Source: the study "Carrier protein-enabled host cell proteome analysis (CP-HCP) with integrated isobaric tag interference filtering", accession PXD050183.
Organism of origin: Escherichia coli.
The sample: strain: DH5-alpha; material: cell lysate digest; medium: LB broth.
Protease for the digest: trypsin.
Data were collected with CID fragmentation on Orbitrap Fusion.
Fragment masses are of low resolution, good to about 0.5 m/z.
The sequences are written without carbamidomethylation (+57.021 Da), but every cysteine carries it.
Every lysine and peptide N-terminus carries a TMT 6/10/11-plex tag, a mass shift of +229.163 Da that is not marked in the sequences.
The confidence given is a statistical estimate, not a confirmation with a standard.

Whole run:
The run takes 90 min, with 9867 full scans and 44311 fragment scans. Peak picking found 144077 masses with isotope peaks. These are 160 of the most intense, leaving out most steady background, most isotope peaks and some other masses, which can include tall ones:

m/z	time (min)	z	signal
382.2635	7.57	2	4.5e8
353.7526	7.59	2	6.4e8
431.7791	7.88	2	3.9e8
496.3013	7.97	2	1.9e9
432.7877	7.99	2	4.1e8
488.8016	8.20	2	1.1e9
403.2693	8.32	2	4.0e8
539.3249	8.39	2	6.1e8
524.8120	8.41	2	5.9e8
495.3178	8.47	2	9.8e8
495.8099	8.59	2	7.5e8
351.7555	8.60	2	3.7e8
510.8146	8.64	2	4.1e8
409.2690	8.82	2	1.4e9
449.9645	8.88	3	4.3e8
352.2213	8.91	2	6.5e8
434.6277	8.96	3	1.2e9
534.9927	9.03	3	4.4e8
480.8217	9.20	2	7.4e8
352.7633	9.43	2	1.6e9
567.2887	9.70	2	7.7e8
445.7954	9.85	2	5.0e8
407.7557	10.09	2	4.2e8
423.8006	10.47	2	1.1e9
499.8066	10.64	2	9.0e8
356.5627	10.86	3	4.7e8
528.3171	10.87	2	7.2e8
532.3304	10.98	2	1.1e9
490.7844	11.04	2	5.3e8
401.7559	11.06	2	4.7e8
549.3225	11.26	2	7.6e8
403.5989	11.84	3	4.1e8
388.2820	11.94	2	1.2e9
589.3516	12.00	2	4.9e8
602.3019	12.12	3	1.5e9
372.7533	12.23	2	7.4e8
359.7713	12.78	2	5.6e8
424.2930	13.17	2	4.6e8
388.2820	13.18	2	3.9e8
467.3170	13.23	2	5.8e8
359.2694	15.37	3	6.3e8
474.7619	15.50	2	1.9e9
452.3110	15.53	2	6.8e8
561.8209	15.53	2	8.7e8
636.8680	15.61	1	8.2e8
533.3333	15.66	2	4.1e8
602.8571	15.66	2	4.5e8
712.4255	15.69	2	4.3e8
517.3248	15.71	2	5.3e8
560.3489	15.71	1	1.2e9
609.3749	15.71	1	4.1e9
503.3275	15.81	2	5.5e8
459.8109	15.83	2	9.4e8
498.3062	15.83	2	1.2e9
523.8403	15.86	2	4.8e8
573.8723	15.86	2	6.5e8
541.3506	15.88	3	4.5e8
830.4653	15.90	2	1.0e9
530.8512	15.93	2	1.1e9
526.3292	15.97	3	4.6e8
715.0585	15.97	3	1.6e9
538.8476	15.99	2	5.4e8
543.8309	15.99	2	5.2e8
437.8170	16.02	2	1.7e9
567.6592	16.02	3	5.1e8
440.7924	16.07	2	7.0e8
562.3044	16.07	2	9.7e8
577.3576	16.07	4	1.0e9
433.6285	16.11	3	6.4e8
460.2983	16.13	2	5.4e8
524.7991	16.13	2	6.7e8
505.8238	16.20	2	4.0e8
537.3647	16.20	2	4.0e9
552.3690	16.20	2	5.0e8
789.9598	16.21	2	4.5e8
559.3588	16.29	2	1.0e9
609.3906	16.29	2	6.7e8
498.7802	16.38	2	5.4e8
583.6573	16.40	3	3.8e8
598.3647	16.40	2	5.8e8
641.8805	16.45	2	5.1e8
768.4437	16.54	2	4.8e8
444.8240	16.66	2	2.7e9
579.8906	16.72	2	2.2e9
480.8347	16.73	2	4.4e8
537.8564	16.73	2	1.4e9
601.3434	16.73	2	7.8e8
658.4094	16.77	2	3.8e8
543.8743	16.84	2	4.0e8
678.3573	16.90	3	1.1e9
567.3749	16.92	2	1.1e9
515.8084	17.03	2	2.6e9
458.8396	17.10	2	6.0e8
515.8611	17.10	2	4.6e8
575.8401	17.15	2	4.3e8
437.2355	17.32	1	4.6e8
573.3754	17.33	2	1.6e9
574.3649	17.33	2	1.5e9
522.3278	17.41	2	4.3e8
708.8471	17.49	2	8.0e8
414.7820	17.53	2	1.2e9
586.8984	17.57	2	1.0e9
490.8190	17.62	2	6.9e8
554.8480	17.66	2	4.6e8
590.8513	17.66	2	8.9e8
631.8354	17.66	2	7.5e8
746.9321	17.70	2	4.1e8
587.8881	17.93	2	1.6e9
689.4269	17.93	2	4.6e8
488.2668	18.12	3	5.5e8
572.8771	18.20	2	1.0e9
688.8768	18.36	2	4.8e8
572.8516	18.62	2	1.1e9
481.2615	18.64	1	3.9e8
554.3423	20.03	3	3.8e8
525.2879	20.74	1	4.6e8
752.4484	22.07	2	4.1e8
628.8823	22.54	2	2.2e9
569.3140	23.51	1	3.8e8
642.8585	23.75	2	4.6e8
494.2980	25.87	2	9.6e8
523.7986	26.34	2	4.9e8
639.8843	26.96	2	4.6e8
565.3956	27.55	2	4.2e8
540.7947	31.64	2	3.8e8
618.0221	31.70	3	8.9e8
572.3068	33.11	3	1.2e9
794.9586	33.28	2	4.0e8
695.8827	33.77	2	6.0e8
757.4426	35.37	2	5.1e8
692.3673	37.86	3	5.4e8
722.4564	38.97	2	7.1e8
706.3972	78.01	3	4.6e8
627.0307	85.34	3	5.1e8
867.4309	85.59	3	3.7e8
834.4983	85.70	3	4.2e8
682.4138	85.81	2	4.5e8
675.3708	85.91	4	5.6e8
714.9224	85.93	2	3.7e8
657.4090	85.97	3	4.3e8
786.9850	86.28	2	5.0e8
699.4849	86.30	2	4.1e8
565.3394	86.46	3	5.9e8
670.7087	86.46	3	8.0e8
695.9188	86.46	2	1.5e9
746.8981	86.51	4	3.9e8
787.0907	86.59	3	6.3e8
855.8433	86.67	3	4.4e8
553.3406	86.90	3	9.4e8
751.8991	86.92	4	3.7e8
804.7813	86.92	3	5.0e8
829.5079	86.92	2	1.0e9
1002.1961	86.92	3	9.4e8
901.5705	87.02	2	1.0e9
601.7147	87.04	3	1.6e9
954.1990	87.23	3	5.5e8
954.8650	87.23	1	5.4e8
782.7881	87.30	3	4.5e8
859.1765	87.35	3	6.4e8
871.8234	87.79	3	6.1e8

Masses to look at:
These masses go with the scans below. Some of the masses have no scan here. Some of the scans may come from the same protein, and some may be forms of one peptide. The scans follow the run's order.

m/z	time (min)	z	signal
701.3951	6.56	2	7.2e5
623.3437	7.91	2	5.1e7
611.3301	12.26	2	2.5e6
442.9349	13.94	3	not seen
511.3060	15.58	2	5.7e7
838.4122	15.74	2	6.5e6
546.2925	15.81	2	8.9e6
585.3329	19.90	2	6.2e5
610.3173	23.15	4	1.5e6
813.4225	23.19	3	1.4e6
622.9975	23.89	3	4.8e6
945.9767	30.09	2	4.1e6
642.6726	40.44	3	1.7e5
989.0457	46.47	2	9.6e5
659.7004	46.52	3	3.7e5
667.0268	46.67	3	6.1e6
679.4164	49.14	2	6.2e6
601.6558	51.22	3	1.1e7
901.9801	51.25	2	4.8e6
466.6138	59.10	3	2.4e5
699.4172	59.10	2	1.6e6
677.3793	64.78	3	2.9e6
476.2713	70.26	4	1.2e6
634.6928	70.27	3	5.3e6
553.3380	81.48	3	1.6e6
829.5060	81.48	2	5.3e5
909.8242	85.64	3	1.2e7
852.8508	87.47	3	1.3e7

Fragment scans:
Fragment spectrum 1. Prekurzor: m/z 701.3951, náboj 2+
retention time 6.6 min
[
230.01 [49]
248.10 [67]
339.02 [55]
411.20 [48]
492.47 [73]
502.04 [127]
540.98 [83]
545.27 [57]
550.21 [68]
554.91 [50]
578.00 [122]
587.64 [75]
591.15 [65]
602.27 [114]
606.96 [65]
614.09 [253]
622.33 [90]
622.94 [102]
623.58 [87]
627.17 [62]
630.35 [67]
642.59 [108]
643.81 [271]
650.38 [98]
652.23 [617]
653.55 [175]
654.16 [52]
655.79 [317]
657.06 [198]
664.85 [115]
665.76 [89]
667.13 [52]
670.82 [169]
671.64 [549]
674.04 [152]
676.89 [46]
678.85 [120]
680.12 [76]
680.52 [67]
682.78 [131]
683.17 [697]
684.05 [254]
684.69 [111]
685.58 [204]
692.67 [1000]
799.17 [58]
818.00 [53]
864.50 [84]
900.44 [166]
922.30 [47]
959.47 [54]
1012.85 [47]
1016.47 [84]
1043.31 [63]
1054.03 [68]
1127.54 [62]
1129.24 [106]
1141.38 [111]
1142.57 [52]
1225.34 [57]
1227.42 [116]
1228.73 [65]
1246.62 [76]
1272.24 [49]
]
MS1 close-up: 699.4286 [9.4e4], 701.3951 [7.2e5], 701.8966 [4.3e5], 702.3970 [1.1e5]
Interpretation: RGVTQEQAQR, 55%; alternatively something unlisted, 45%
Marked peaks:
502.04  y4
959.47  y8
1016.47  y9 +G
900.44  b6
1227.42  b9 +QAQ
614.09  y5-NH3 or b9++
692.67  precursor-H2O++

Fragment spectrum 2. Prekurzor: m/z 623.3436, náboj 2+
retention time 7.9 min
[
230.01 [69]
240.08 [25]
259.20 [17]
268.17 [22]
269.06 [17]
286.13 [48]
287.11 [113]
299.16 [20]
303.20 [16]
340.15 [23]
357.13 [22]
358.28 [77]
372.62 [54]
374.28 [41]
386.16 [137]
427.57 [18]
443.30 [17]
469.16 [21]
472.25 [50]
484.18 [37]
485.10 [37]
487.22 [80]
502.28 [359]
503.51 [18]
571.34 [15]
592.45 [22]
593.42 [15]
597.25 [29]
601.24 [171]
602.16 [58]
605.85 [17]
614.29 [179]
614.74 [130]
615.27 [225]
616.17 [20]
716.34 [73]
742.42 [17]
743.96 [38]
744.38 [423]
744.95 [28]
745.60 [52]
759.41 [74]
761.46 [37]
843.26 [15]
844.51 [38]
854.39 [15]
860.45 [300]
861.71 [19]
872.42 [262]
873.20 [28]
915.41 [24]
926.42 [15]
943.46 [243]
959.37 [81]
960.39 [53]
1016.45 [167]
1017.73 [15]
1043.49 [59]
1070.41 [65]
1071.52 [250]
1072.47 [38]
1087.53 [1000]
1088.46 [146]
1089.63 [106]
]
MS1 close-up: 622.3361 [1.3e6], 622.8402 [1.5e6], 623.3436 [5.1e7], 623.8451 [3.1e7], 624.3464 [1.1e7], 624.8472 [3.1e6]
Interpretation: GVTQEQAQR, 99%
Marked peaks:
374.28  y3 +AQR
502.28  y4 +Q
759.41  y6 +QE
860.45  y7 +T
959.37  y8 +V
287.11  b1 +G
386.16  b2 +V
487.22  b3 +T
615.27  b4 +Q
744.38  b5 +E
872.42  b6 +Q
943.46  b7 +A
1071.52  b8 +Q
286.13  y2-NH3
357.13  y3-NH3
484.18  y4-H2O
469.16  b3-H2O
597.25  b4-H2O
854.39  b6-H2O
259.20  a1
358.28  a2
716.34  a5
844.51  a6
1043.49  a8
616.17  b4 isotope
960.39  y8 isotope
1072.47  b8 isotope

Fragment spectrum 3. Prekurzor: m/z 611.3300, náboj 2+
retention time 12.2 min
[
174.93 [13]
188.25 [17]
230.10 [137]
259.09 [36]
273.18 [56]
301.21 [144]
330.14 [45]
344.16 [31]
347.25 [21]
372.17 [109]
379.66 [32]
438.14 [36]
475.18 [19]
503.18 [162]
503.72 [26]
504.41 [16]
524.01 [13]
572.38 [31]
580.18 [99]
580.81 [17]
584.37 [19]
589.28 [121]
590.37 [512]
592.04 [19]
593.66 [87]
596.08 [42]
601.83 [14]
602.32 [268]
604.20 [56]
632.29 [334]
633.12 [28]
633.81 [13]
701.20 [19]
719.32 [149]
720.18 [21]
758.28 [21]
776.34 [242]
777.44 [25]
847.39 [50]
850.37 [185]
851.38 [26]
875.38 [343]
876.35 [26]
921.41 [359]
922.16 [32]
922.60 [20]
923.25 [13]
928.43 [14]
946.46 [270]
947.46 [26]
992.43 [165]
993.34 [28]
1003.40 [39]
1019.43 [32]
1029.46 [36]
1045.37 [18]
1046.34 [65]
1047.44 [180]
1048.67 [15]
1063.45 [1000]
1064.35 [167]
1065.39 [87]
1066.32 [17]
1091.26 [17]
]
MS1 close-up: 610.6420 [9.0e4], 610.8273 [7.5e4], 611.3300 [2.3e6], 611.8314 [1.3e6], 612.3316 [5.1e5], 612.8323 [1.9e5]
Interpretation: AAMESGVATR, 99%
Marked peaks:
347.25  y3 +ATR
590.37  y6 +SGV
850.37  y8 +ME
921.41  y9 +A
301.21  b1 +A
372.17  b2 +A
632.29  b4 +ME
776.34  b6 +SG
875.38  b7 +V
946.46  b8 +A
1047.44  b9 +T
259.09  y2-NH3
330.14  y3-NH3
572.38  y6-H2O
758.28  b6-H2O
928.43  b8-H2O
1029.46  b9-H2O
273.18  a1
344.16  a2
604.20  a4
847.39  a7
1019.43  a9
503.18  b3 or y5
719.32  y7 or b5
602.32  precursor-H2O++
633.12  b4 isotope
777.44  b6 isotope
851.38  y8 isotope
876.35  b7 isotope
947.46  b8 isotope

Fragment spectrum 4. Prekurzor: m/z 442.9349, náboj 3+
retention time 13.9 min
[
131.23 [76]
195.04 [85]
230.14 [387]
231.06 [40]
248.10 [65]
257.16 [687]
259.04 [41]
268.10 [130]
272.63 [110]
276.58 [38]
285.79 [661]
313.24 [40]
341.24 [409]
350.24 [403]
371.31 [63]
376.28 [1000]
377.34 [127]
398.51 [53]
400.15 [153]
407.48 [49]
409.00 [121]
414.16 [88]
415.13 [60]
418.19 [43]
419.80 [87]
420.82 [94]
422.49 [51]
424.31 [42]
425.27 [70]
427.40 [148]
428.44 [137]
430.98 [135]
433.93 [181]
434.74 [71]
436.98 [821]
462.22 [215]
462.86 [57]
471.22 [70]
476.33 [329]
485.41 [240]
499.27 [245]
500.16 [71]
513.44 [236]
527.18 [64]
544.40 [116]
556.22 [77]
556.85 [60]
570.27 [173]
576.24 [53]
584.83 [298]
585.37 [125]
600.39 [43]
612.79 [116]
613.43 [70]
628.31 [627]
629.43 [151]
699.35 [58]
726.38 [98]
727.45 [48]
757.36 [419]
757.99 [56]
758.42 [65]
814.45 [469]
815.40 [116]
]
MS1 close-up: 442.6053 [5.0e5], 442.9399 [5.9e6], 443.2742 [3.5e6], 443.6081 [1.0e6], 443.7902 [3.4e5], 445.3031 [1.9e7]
Interpretation: GIVEEGHK, 99%
Marked peaks:
376.28  y1 +K
257.16  y2++ +H
570.27  y3 +G
285.79  y3++
699.35  y4 +E
350.24  y4++
400.15  b2 +GI
499.27  b3 +V
628.31  b4 +E
757.36  b5 +E
814.45  b6 +G
476.33  b7++ +H
259.04  a1
471.22  a3
436.98  precursor-H2O+++
377.34  y1 isotope
500.16  b3 isotope
629.43  b4 isotope
815.40  b6 isotope

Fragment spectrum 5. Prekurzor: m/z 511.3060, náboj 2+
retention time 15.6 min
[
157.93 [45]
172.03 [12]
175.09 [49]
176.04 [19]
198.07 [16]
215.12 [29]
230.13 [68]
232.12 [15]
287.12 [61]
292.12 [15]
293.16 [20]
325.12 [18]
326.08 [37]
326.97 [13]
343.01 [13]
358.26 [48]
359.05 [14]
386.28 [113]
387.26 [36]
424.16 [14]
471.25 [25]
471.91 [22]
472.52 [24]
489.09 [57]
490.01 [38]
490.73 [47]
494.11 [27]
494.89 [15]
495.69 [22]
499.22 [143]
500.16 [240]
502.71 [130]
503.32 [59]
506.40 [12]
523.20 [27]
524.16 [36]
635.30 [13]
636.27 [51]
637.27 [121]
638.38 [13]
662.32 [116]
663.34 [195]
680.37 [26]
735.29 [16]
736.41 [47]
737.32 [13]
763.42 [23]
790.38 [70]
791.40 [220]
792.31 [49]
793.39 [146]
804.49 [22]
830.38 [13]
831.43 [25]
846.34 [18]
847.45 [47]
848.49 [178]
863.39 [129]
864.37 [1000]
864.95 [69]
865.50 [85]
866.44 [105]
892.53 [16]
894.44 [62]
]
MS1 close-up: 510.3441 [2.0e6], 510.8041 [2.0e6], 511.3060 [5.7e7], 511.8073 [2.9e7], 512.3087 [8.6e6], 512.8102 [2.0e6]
Interpretation: GVIYQGR, 99%
Marked peaks:
175.09  y1 +R
232.12  y2 +G
523.20  y4 +YQ
636.27  y5 +I
287.12  b1 +G
386.28  b2 +V
499.22  b3 +I
662.32  b4 +Y
790.38  b5 +Q
847.45  b6 +G
157.93  y1-NH3
215.12  y2-NH3
358.26  a2
471.25  a3
387.26  b2 isotope

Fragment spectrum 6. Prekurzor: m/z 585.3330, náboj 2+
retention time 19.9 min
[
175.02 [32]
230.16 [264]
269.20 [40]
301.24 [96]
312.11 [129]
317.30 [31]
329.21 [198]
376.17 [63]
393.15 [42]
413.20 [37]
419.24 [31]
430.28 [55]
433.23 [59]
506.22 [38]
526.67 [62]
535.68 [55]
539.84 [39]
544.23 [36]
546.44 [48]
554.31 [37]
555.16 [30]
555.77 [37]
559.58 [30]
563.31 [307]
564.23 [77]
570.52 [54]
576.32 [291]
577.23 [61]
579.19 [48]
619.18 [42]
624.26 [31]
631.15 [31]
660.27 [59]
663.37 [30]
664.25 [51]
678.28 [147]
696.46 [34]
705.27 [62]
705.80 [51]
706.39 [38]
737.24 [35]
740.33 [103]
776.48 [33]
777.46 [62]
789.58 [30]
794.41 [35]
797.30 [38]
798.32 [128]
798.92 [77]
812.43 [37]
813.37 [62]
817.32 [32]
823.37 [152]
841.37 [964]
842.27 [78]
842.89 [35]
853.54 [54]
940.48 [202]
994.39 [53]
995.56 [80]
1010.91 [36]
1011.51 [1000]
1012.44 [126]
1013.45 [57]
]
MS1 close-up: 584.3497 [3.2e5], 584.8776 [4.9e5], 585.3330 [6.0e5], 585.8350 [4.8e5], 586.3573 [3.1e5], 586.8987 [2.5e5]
Interpretation: VTFTYPGR, 98%
Marked peaks:
175.02  y1 +R
740.33  y6
841.37  y7 +T
430.28  b2 +VT
678.28  b4 +FT
995.56  b7 +YPG
312.11  y3-NH3
660.27  b4-H2O
301.24  a1
329.21  b1 or y3
823.37  b5-H2O or y7-H2O
576.32  precursor-H2O++
842.27  y7 isotope

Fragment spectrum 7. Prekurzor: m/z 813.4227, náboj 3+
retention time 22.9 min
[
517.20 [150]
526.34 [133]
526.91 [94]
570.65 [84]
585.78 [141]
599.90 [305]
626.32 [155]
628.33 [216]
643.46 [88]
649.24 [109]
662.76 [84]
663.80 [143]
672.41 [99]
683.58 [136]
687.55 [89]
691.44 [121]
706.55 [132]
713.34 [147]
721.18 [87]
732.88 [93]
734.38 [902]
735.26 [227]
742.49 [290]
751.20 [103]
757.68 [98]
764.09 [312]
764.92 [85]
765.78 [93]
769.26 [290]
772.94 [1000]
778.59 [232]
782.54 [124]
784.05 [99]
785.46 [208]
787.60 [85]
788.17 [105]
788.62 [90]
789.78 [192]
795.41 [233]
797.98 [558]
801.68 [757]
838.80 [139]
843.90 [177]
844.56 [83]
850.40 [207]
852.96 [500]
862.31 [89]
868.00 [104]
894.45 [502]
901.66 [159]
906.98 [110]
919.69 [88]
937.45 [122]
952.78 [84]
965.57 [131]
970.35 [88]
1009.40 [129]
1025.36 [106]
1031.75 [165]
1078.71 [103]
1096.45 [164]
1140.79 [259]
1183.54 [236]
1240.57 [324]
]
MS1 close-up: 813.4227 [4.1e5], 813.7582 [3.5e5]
Interpretation: VALLSHSNFGSSDCPSSSK, 99%
Marked peaks:
734.38  y5
894.45  y6 +C
1009.40  y7 +D
1096.45  y8 +S
1183.54  y9 +S
1240.57  y10 +G
751.20  y12++ +NF
906.98  y15++ +SHS
626.32  b4
713.34  b5 +S
850.40  b6 +H
937.45  b7 +S
526.34  b8++ +N
599.90  b9++ +F
628.33  b10++ +G
772.94  b13++ +SSD
852.96  b14++ +C
901.66  b15++ +P
764.09  b13-H2O++
735.26  y5 isotope

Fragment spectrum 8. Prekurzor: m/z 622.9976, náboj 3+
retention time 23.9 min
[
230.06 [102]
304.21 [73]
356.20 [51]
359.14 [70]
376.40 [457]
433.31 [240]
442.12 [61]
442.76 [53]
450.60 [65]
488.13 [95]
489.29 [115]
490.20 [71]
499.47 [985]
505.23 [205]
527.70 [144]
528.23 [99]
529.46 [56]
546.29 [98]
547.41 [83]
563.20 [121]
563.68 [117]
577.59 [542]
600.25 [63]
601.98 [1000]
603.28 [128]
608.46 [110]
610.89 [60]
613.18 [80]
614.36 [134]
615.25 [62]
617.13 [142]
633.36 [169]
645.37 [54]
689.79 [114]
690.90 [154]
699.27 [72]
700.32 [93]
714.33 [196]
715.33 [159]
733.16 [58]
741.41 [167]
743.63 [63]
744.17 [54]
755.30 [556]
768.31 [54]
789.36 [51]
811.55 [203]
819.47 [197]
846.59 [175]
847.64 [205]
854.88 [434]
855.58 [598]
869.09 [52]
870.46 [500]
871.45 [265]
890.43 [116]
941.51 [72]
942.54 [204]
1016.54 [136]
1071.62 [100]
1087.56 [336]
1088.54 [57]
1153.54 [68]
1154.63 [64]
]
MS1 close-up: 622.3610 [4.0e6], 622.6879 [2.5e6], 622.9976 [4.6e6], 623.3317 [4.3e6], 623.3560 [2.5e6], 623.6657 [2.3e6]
Interpretation: no reliable match

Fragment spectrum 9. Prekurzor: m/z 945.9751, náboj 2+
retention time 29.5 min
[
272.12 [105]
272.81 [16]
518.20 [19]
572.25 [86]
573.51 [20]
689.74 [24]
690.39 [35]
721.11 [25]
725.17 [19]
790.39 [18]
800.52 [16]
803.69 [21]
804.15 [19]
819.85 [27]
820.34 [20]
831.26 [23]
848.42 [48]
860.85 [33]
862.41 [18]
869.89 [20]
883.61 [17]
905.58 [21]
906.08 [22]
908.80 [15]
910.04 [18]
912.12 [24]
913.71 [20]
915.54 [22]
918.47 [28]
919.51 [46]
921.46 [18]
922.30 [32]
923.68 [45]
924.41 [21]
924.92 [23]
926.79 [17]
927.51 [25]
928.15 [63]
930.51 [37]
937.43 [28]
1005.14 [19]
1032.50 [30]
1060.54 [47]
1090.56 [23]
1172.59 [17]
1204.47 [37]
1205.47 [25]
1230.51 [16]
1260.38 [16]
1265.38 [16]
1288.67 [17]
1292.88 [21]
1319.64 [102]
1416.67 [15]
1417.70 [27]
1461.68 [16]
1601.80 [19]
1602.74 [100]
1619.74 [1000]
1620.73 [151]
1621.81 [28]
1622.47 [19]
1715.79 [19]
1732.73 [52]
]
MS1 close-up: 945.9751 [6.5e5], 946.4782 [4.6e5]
Interpretation: AGVDFEIVNNESDPR, 99%
Marked peaks:
272.12  y2 +PR
831.26  y7
930.51  y8 +V
1319.64  y11 +FEI
572.25  b4
848.42  b6 +FE
1060.54  b8 +IV
1288.67  b10 +NN
1417.70  b11 +E
1619.74  b13 +SD
1602.74  b13-NH3
820.34  a6
1032.50  a8
1620.73  b13 isotope

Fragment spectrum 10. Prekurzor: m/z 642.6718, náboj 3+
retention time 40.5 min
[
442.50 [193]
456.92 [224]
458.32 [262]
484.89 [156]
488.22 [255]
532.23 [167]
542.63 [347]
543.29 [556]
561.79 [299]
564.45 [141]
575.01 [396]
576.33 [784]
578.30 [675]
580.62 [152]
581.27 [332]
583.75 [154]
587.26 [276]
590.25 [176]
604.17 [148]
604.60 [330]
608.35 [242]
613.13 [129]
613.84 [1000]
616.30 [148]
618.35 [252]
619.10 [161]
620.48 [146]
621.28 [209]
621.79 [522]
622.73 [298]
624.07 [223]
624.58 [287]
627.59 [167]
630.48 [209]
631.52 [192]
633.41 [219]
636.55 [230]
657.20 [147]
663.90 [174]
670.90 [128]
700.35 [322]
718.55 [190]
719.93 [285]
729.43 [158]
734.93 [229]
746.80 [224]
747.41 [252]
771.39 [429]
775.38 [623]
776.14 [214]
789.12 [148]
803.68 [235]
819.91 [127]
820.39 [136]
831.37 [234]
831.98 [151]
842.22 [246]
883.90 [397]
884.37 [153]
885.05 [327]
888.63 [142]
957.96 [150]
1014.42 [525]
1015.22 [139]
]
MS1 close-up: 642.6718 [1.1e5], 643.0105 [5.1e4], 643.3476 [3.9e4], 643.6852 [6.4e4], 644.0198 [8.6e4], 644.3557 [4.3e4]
Interpretation: IDGEMHGDAALVEAIR, 99%
Marked peaks:
488.22  y4
587.26  y5 +V
700.35  y6 +L
771.39  y7 +A
1014.42  y10 +GDA
576.33  y11++ +H
734.93  y14++ +GEM
775.38  b5
542.63  b8++ +HGD
578.30  b9++ +A
613.84  b10++ +A
719.93  b12++ +LV
819.91  b14++ +EA
616.30  a4
884.37  a6

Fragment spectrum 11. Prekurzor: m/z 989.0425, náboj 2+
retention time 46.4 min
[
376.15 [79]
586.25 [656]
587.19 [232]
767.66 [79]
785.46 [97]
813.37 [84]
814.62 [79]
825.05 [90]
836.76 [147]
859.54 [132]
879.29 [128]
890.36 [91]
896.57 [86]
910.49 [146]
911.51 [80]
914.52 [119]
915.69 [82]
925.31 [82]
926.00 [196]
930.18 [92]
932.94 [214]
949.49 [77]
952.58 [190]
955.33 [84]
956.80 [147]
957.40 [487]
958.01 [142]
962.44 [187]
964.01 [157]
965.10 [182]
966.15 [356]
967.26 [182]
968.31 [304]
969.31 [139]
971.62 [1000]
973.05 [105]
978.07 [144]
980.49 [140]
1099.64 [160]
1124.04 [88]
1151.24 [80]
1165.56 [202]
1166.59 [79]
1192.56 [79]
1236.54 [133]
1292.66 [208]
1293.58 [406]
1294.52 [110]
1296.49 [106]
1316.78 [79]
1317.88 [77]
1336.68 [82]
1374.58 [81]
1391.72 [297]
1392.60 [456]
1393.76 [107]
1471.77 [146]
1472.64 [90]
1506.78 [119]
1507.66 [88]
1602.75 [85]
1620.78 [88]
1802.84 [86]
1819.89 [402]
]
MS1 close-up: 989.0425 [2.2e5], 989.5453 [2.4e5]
Interpretation: GALDVGATAINEEMK, 99%
Marked peaks:
376.15  y1 +K
879.29  y5
1292.66  y10
1391.72  y11 +V
1506.78  y12 +D
586.25  b4
813.37  b7 +VGA
914.52  b8 +T
1602.75  y13-NH3
896.57  b8-H2O
785.46  a7
587.19  b4 isotope
915.69  b8 isotope
1507.66  y12 isotope

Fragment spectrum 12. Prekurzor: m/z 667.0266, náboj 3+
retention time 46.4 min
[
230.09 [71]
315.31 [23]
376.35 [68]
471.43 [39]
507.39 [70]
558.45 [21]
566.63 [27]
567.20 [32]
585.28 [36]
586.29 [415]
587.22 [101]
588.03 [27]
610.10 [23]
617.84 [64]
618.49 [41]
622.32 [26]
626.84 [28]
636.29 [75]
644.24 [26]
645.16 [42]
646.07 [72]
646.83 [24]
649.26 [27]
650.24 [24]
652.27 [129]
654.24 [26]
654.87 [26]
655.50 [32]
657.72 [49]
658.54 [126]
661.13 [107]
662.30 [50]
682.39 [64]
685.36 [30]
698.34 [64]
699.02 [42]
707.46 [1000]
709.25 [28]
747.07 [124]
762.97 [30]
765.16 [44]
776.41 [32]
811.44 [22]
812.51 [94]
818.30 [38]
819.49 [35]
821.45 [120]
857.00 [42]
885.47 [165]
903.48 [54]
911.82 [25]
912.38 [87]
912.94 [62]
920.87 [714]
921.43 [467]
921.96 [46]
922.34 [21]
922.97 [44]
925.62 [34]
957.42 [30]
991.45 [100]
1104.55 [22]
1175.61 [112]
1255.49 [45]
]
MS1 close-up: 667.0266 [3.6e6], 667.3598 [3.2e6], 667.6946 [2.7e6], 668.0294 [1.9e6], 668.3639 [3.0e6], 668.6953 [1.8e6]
Interpretation: GALDVGATAINEEMK and a sodium ion in place of a proton (+21.982 Da), position not fixed by the fragments, 90%
Marked peaks:
376.35  y1 +K
507.39  y2 +M
658.54  y3 +E[+21.9819]
707.46  y11++
765.16  y12++ +D
821.45  y13++ +L
857.00  y14++ +A
471.43  b3 +GAL
586.29  b4 +D
685.36  b5 +V
747.07  b13++
812.51  b14++ or y13-H2O++
661.13  precursor-H2O+++
587.22  b4 isotope

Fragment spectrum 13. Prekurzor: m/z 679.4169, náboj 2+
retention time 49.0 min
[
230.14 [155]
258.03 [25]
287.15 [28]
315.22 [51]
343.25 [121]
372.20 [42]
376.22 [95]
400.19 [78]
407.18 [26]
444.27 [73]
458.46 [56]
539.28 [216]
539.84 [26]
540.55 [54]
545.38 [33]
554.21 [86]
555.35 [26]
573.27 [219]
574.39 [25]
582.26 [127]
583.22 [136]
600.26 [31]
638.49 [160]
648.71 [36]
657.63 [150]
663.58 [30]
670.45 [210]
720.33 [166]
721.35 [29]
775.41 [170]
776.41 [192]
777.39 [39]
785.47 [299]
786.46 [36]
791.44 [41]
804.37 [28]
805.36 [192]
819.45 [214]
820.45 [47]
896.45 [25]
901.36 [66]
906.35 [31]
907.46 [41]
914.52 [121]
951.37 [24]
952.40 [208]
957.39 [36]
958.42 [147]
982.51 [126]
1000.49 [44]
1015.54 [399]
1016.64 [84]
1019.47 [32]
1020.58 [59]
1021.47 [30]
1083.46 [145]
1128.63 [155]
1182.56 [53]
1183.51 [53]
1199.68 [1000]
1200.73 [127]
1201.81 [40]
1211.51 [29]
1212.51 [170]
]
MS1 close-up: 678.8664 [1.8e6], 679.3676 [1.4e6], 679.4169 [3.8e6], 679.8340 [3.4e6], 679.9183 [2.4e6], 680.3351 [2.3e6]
Interpretation: LTEFVYK, 99%
Marked peaks:
376.22  y1 +K
539.28  y2 +Y
638.49  y3 +V
785.47  y4 +F
914.52  y5 +E
1015.54  y6 +T
343.25  b1 +L
444.27  b2 +T
573.27  b3 +E
720.33  b4 +F
819.45  b5 +V
982.51  b6 +Y
896.45  y5-H2O
315.22  a1
545.38  a3
791.44  a5
670.45  precursor-H2O++
574.39  b3 isotope
721.35  b4 isotope
786.46  y4 isotope
820.45  b5 isotope
1016.64  y6 isotope

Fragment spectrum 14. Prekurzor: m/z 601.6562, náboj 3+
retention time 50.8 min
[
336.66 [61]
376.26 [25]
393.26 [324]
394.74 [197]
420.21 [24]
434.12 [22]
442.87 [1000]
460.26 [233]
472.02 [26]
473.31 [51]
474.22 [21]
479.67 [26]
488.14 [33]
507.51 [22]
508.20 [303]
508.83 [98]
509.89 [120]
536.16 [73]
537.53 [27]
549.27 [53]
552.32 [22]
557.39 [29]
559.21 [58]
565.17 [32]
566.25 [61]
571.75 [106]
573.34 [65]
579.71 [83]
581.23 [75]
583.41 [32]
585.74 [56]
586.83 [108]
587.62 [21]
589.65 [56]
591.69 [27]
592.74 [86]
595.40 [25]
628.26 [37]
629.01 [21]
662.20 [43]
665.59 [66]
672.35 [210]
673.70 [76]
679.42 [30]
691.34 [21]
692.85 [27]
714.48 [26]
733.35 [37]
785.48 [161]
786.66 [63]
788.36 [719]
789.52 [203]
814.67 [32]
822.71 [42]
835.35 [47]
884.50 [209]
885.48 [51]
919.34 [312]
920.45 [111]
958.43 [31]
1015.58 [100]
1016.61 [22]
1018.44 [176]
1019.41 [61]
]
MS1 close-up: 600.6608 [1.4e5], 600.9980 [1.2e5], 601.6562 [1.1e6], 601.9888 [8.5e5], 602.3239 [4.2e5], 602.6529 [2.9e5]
Interpretation: GSANILVMPNMEAAR, 99%
Marked peaks:
691.34  y6
788.36  y7 +P
394.74  y7++
919.34  y8 +M
460.26  y8++
1018.44  y9 +V
509.89  y9++
566.25  y10++ +L
672.35  b5
785.48  b6 +L
393.26  b6++
884.50  b7 +V
442.87  b7++
1015.58  b8 +M
508.20  b8++
786.66  b6 isotope
789.52  y7 isotope
885.48  b7 isotope
920.45  y8 isotope
1016.61  b8 isotope
1019.41  y9 isotope

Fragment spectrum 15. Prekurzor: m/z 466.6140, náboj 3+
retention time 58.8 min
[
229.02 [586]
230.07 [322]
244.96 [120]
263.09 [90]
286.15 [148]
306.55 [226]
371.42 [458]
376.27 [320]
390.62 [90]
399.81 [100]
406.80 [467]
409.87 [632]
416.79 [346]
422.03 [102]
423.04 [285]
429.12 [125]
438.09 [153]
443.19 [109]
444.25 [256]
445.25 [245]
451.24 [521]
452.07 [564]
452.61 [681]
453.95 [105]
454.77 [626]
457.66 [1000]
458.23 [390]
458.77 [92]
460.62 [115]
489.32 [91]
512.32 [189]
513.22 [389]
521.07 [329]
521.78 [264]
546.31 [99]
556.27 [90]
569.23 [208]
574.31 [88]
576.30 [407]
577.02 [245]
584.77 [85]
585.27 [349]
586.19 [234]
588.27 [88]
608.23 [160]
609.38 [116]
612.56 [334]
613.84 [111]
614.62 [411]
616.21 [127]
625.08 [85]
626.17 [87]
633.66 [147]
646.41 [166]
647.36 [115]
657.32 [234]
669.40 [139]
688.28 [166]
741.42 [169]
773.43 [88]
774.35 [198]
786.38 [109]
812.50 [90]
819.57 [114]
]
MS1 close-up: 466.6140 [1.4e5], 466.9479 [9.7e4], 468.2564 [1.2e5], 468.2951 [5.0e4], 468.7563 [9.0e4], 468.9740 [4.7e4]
Interpretation: LAVVEAQTQPL, 90%
Marked peaks:
229.02  y2 +PL
458.23  y4 +TQ
657.32  y6 +AQ
786.38  y7 +E
513.22  b3 +LAV
612.56  b4 +V
741.42  b5 +E
371.42  b5++
812.50  b6 +A
406.80  b6++
585.27  b9++ +QTQ
576.30  b9-H2O++

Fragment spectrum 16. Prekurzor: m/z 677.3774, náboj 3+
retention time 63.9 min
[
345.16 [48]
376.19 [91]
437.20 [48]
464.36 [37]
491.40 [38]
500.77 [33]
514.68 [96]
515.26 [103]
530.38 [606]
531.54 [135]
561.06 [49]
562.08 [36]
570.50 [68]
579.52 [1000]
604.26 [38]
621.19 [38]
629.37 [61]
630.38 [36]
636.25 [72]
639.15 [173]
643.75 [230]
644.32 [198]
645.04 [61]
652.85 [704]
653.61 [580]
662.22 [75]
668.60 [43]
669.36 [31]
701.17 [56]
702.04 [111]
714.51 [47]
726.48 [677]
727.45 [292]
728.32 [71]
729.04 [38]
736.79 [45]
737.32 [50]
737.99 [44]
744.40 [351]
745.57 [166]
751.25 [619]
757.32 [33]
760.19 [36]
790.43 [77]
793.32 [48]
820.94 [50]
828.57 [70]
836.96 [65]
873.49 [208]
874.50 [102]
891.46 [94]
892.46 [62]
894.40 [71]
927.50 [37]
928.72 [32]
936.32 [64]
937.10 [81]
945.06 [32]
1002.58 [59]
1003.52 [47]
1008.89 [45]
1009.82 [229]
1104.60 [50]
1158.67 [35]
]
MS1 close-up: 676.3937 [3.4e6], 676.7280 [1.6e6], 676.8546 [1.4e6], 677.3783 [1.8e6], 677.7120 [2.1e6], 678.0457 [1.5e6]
Interpretation: QSALDFHEFPVPGK, 99%
Marked peaks:
376.19  y1 +K
530.38  y3 +PG
726.48  y5 +PV
873.49  y6 +F
1002.58  y7 +E
836.96  y13++
744.40  b5
891.46  b6 +F
515.26  b7++ +H
579.52  b8++ +E
652.85  b9++ +F
751.25  b11++ +PV
643.75  y9++ or b9-H2O++
531.54  y3 isotope
727.45  y5 isotope
745.57  b5 isotope
874.50  y6 isotope
892.46  b6 isotope
1003.52  y7 isotope

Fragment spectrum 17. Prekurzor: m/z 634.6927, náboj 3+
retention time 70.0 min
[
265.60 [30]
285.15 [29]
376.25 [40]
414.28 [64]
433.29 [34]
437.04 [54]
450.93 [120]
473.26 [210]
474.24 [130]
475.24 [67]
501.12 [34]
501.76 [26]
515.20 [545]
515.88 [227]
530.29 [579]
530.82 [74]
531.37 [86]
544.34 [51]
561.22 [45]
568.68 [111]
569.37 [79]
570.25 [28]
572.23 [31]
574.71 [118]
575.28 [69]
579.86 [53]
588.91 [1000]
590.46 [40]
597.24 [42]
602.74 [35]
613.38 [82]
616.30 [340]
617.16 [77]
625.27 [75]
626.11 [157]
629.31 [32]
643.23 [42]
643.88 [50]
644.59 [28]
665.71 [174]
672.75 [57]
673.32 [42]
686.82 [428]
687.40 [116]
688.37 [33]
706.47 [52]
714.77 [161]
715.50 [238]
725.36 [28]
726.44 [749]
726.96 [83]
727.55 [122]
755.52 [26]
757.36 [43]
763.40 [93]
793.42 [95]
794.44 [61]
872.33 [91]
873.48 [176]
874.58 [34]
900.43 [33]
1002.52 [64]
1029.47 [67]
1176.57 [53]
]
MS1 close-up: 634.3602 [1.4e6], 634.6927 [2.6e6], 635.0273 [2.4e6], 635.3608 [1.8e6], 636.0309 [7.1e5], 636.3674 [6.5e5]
Relative to scan 16, this peptide measures about 128.05 Da lighter. The peaks in common include that scan's y1, y3, y5, y6 and y7. Moved by the same mass, divided by the ion's charge: scan 16's b5 to 616.30 (b4 here), b6 to 763.40 (b5 here), b7++ to 450.93 (b6++ here), b8++ to 515.20 (b7++ here), b9++ to 588.91 (b8++ here).
Interpretation: SALDFHEFPVPGK, 99%
Marked peaks:
376.25  y1 +K
433.29  y2 +G
530.29  y3 +P
265.60  y3++
629.31  y4 +V
726.44  y5 +P
873.48  y6 +F
1002.52  y7 +E
501.76  y7++
643.88  y9++ +FH
793.42  y12++ +ALD
616.30  b4
763.40  b5 +F
900.43  b6 +H
450.93  b6++
1029.47  b7 +E
515.20  b7++
1176.57  b8 +F
588.91  b8++
686.82  b10++ +PV
473.26  a3
617.16  b4 isotope
874.58  y6 isotope

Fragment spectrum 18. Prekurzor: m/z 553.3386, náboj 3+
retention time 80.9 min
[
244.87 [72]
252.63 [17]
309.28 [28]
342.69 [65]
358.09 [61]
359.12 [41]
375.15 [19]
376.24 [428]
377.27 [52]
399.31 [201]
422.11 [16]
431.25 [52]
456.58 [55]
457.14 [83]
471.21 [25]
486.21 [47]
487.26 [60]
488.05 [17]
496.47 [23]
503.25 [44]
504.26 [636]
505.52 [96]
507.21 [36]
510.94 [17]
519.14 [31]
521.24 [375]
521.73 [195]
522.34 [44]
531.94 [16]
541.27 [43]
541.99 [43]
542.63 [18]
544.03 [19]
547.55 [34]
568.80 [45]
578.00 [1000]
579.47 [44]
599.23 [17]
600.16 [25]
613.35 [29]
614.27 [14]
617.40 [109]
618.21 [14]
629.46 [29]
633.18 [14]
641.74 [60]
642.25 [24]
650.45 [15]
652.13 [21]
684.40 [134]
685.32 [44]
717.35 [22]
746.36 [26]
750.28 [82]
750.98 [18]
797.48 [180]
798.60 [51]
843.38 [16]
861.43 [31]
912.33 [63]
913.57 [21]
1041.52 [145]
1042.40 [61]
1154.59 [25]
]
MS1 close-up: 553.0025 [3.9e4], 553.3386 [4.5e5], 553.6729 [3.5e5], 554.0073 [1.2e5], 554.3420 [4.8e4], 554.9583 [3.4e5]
Interpretation: AIQAALDELQK, 99%
Marked peaks:
376.24  y1 +K
504.26  y2 +Q
617.40  y3 +L
309.28  y3++
746.36  y4 +E
861.43  y5 +D
431.25  y5++
613.35  b4
684.40  b5 +A
342.69  b5++
797.48  b6 +L
399.31  b6++
457.14  b7++ +D
1041.52  b8 +E
521.24  b8++
1154.59  b9 +L
578.00  b9++
487.26  y2-NH3
568.80  b9-H2O++
377.27  y1 isotope
614.27  b4 isotope
618.21  y3 isotope
685.32  b5 isotope
798.60  b6 isotope
1042.40  b8 isotope

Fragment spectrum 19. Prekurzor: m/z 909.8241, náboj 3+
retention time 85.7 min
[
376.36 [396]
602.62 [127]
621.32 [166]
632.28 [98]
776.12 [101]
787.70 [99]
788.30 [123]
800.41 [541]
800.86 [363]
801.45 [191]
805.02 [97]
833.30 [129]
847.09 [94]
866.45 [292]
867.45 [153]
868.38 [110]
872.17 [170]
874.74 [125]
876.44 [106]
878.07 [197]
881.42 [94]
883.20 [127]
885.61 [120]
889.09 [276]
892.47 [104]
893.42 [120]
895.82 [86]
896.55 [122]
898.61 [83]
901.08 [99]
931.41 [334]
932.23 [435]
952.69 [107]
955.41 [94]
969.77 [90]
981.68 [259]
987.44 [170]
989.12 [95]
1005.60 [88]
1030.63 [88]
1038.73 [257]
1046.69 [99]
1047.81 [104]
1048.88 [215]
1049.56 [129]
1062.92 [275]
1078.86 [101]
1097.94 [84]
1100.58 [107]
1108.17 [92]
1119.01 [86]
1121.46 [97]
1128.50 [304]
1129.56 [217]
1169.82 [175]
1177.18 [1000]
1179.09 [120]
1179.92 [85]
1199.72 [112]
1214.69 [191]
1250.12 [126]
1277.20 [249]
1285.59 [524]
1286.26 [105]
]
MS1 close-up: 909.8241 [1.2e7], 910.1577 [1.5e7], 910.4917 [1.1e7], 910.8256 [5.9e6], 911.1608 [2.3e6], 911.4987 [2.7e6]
Interpretation: AAMESGVATRPIADFDVYIDK, 99%
Marked peaks:
376.36  y1 +K
866.45  y5
981.68  y6 +D
1128.50  y7 +F
1048.88  y17++
1179.09  y19++ +ME
632.28  b4
602.62  b10++
800.41  b14++
931.41  b16++ +FD
1062.92  b18++ +VY
1119.01  b19++ +I
867.45  y5 isotope
1129.56  y7 isotope

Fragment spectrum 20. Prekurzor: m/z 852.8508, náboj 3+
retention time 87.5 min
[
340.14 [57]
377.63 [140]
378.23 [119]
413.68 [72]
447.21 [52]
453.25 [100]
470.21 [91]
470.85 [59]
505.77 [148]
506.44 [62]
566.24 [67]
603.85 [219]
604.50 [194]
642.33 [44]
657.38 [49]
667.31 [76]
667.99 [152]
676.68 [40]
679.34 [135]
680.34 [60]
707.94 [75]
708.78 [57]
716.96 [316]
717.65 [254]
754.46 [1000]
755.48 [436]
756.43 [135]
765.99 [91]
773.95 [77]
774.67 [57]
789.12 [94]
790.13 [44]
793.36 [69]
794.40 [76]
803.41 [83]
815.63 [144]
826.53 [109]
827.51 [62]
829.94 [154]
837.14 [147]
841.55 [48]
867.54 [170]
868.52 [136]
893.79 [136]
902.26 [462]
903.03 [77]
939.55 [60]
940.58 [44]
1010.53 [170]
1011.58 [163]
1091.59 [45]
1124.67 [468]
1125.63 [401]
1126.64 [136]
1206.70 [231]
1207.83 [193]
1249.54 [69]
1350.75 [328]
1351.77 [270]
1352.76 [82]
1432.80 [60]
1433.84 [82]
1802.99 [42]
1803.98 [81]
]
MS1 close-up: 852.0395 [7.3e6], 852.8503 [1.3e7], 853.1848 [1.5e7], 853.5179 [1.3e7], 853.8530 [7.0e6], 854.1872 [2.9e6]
Interpretation: APMILALANPEPEILPPLAK, 99%
Marked peaks:
447.21  y2 +AK
657.38  y4 +PL
754.46  y5 +P
377.63  y5++
867.54  y6 +L
1206.70  y9 +PEI
603.85  y9++
1432.80  y11 +PE
716.96  y11++
773.95  y12++ +N
642.33  b4
826.53  b6 +LA
413.68  b6++
939.55  b7 +L
1010.53  b8 +A
505.77  b8++
1124.67  b9 +N
1350.75  b11 +PE
789.12  b13++ +PE
1802.99  b15 +IL
902.26  b15++
707.94  y11-H2O++
827.51  b6 isotope
940.58  b7 isotope
1125.63  b9 isotope
1207.83  y9 isotope
1351.77  b11 isotope

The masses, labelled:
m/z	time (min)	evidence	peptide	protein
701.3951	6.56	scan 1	RGVTQEQAQR (uncertain)	maeB, if the peptide is right
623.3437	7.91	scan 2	GVTQEQAQR	maeB
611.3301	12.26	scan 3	AAMESGVATR	maeB
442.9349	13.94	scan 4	GIVEEGHK	arcB
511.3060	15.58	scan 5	GVIYQGR	maeB
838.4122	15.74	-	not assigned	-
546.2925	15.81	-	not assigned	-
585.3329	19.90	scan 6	VTFTYPGR	msbA
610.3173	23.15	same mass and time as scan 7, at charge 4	VALLSHSNFGSSDCPSSSK	maeB
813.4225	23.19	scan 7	VALLSHSNFGSSDCPSSSK	maeB
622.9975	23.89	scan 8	not assigned	-
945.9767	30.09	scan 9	AGVDFEIVNNESDPR	maeB
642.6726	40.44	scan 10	IDGEMHGDAALVEAIR	maeB
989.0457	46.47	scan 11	GALDVGATAINEEMK	maeB
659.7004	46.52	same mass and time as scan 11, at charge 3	GALDVGATAINEEMK	maeB
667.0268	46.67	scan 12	GALDVGATAINEEMK with a sodium ion in place of a proton (+21.982 Da); the site is not settled	maeB
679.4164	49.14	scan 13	LTEFVYK	maeB
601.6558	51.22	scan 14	GSANILVMPNMEAAR	maeB
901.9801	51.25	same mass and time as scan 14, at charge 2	GSANILVMPNMEAAR	maeB
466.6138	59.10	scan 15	LAVVEAQTQPL	maeB
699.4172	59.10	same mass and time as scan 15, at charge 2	LAVVEAQTQPL	maeB
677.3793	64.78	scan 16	QSALDFHEFPVPGK	maeB
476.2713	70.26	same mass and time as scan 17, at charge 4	SALDFHEFPVPGK	maeB
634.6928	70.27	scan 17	SALDFHEFPVPGK	maeB
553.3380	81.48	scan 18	AIQAALDELQK	msbA
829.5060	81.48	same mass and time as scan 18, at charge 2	AIQAALDELQK	msbA
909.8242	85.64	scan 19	AAMESGVATRPIADFDVYIDK	maeB
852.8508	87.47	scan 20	APMILALANPEPEILPPLAK	maeB

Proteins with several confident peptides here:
- Scans 2, 3, 5, 7, 9, 10, 11, 12, 13, 14, 15, 16, 17, 19 and 20: 14 peptides of NADP-dependent malic enzyme (maeB, P76558). These scans cover residues 7-20, 223-229, 280-299, 330-344, 399-426, 492-506, 522-530, 629-647, 664-679, 690-704 and 749-759 of its 759 residues. Scan 1 may belong here too.
- Scans 6 and 18: 2 peptides of ATP-dependent lipid A-core flippase (msbA, P60753). These scans cover residues 347-354 and 518-528 of its 582 residues.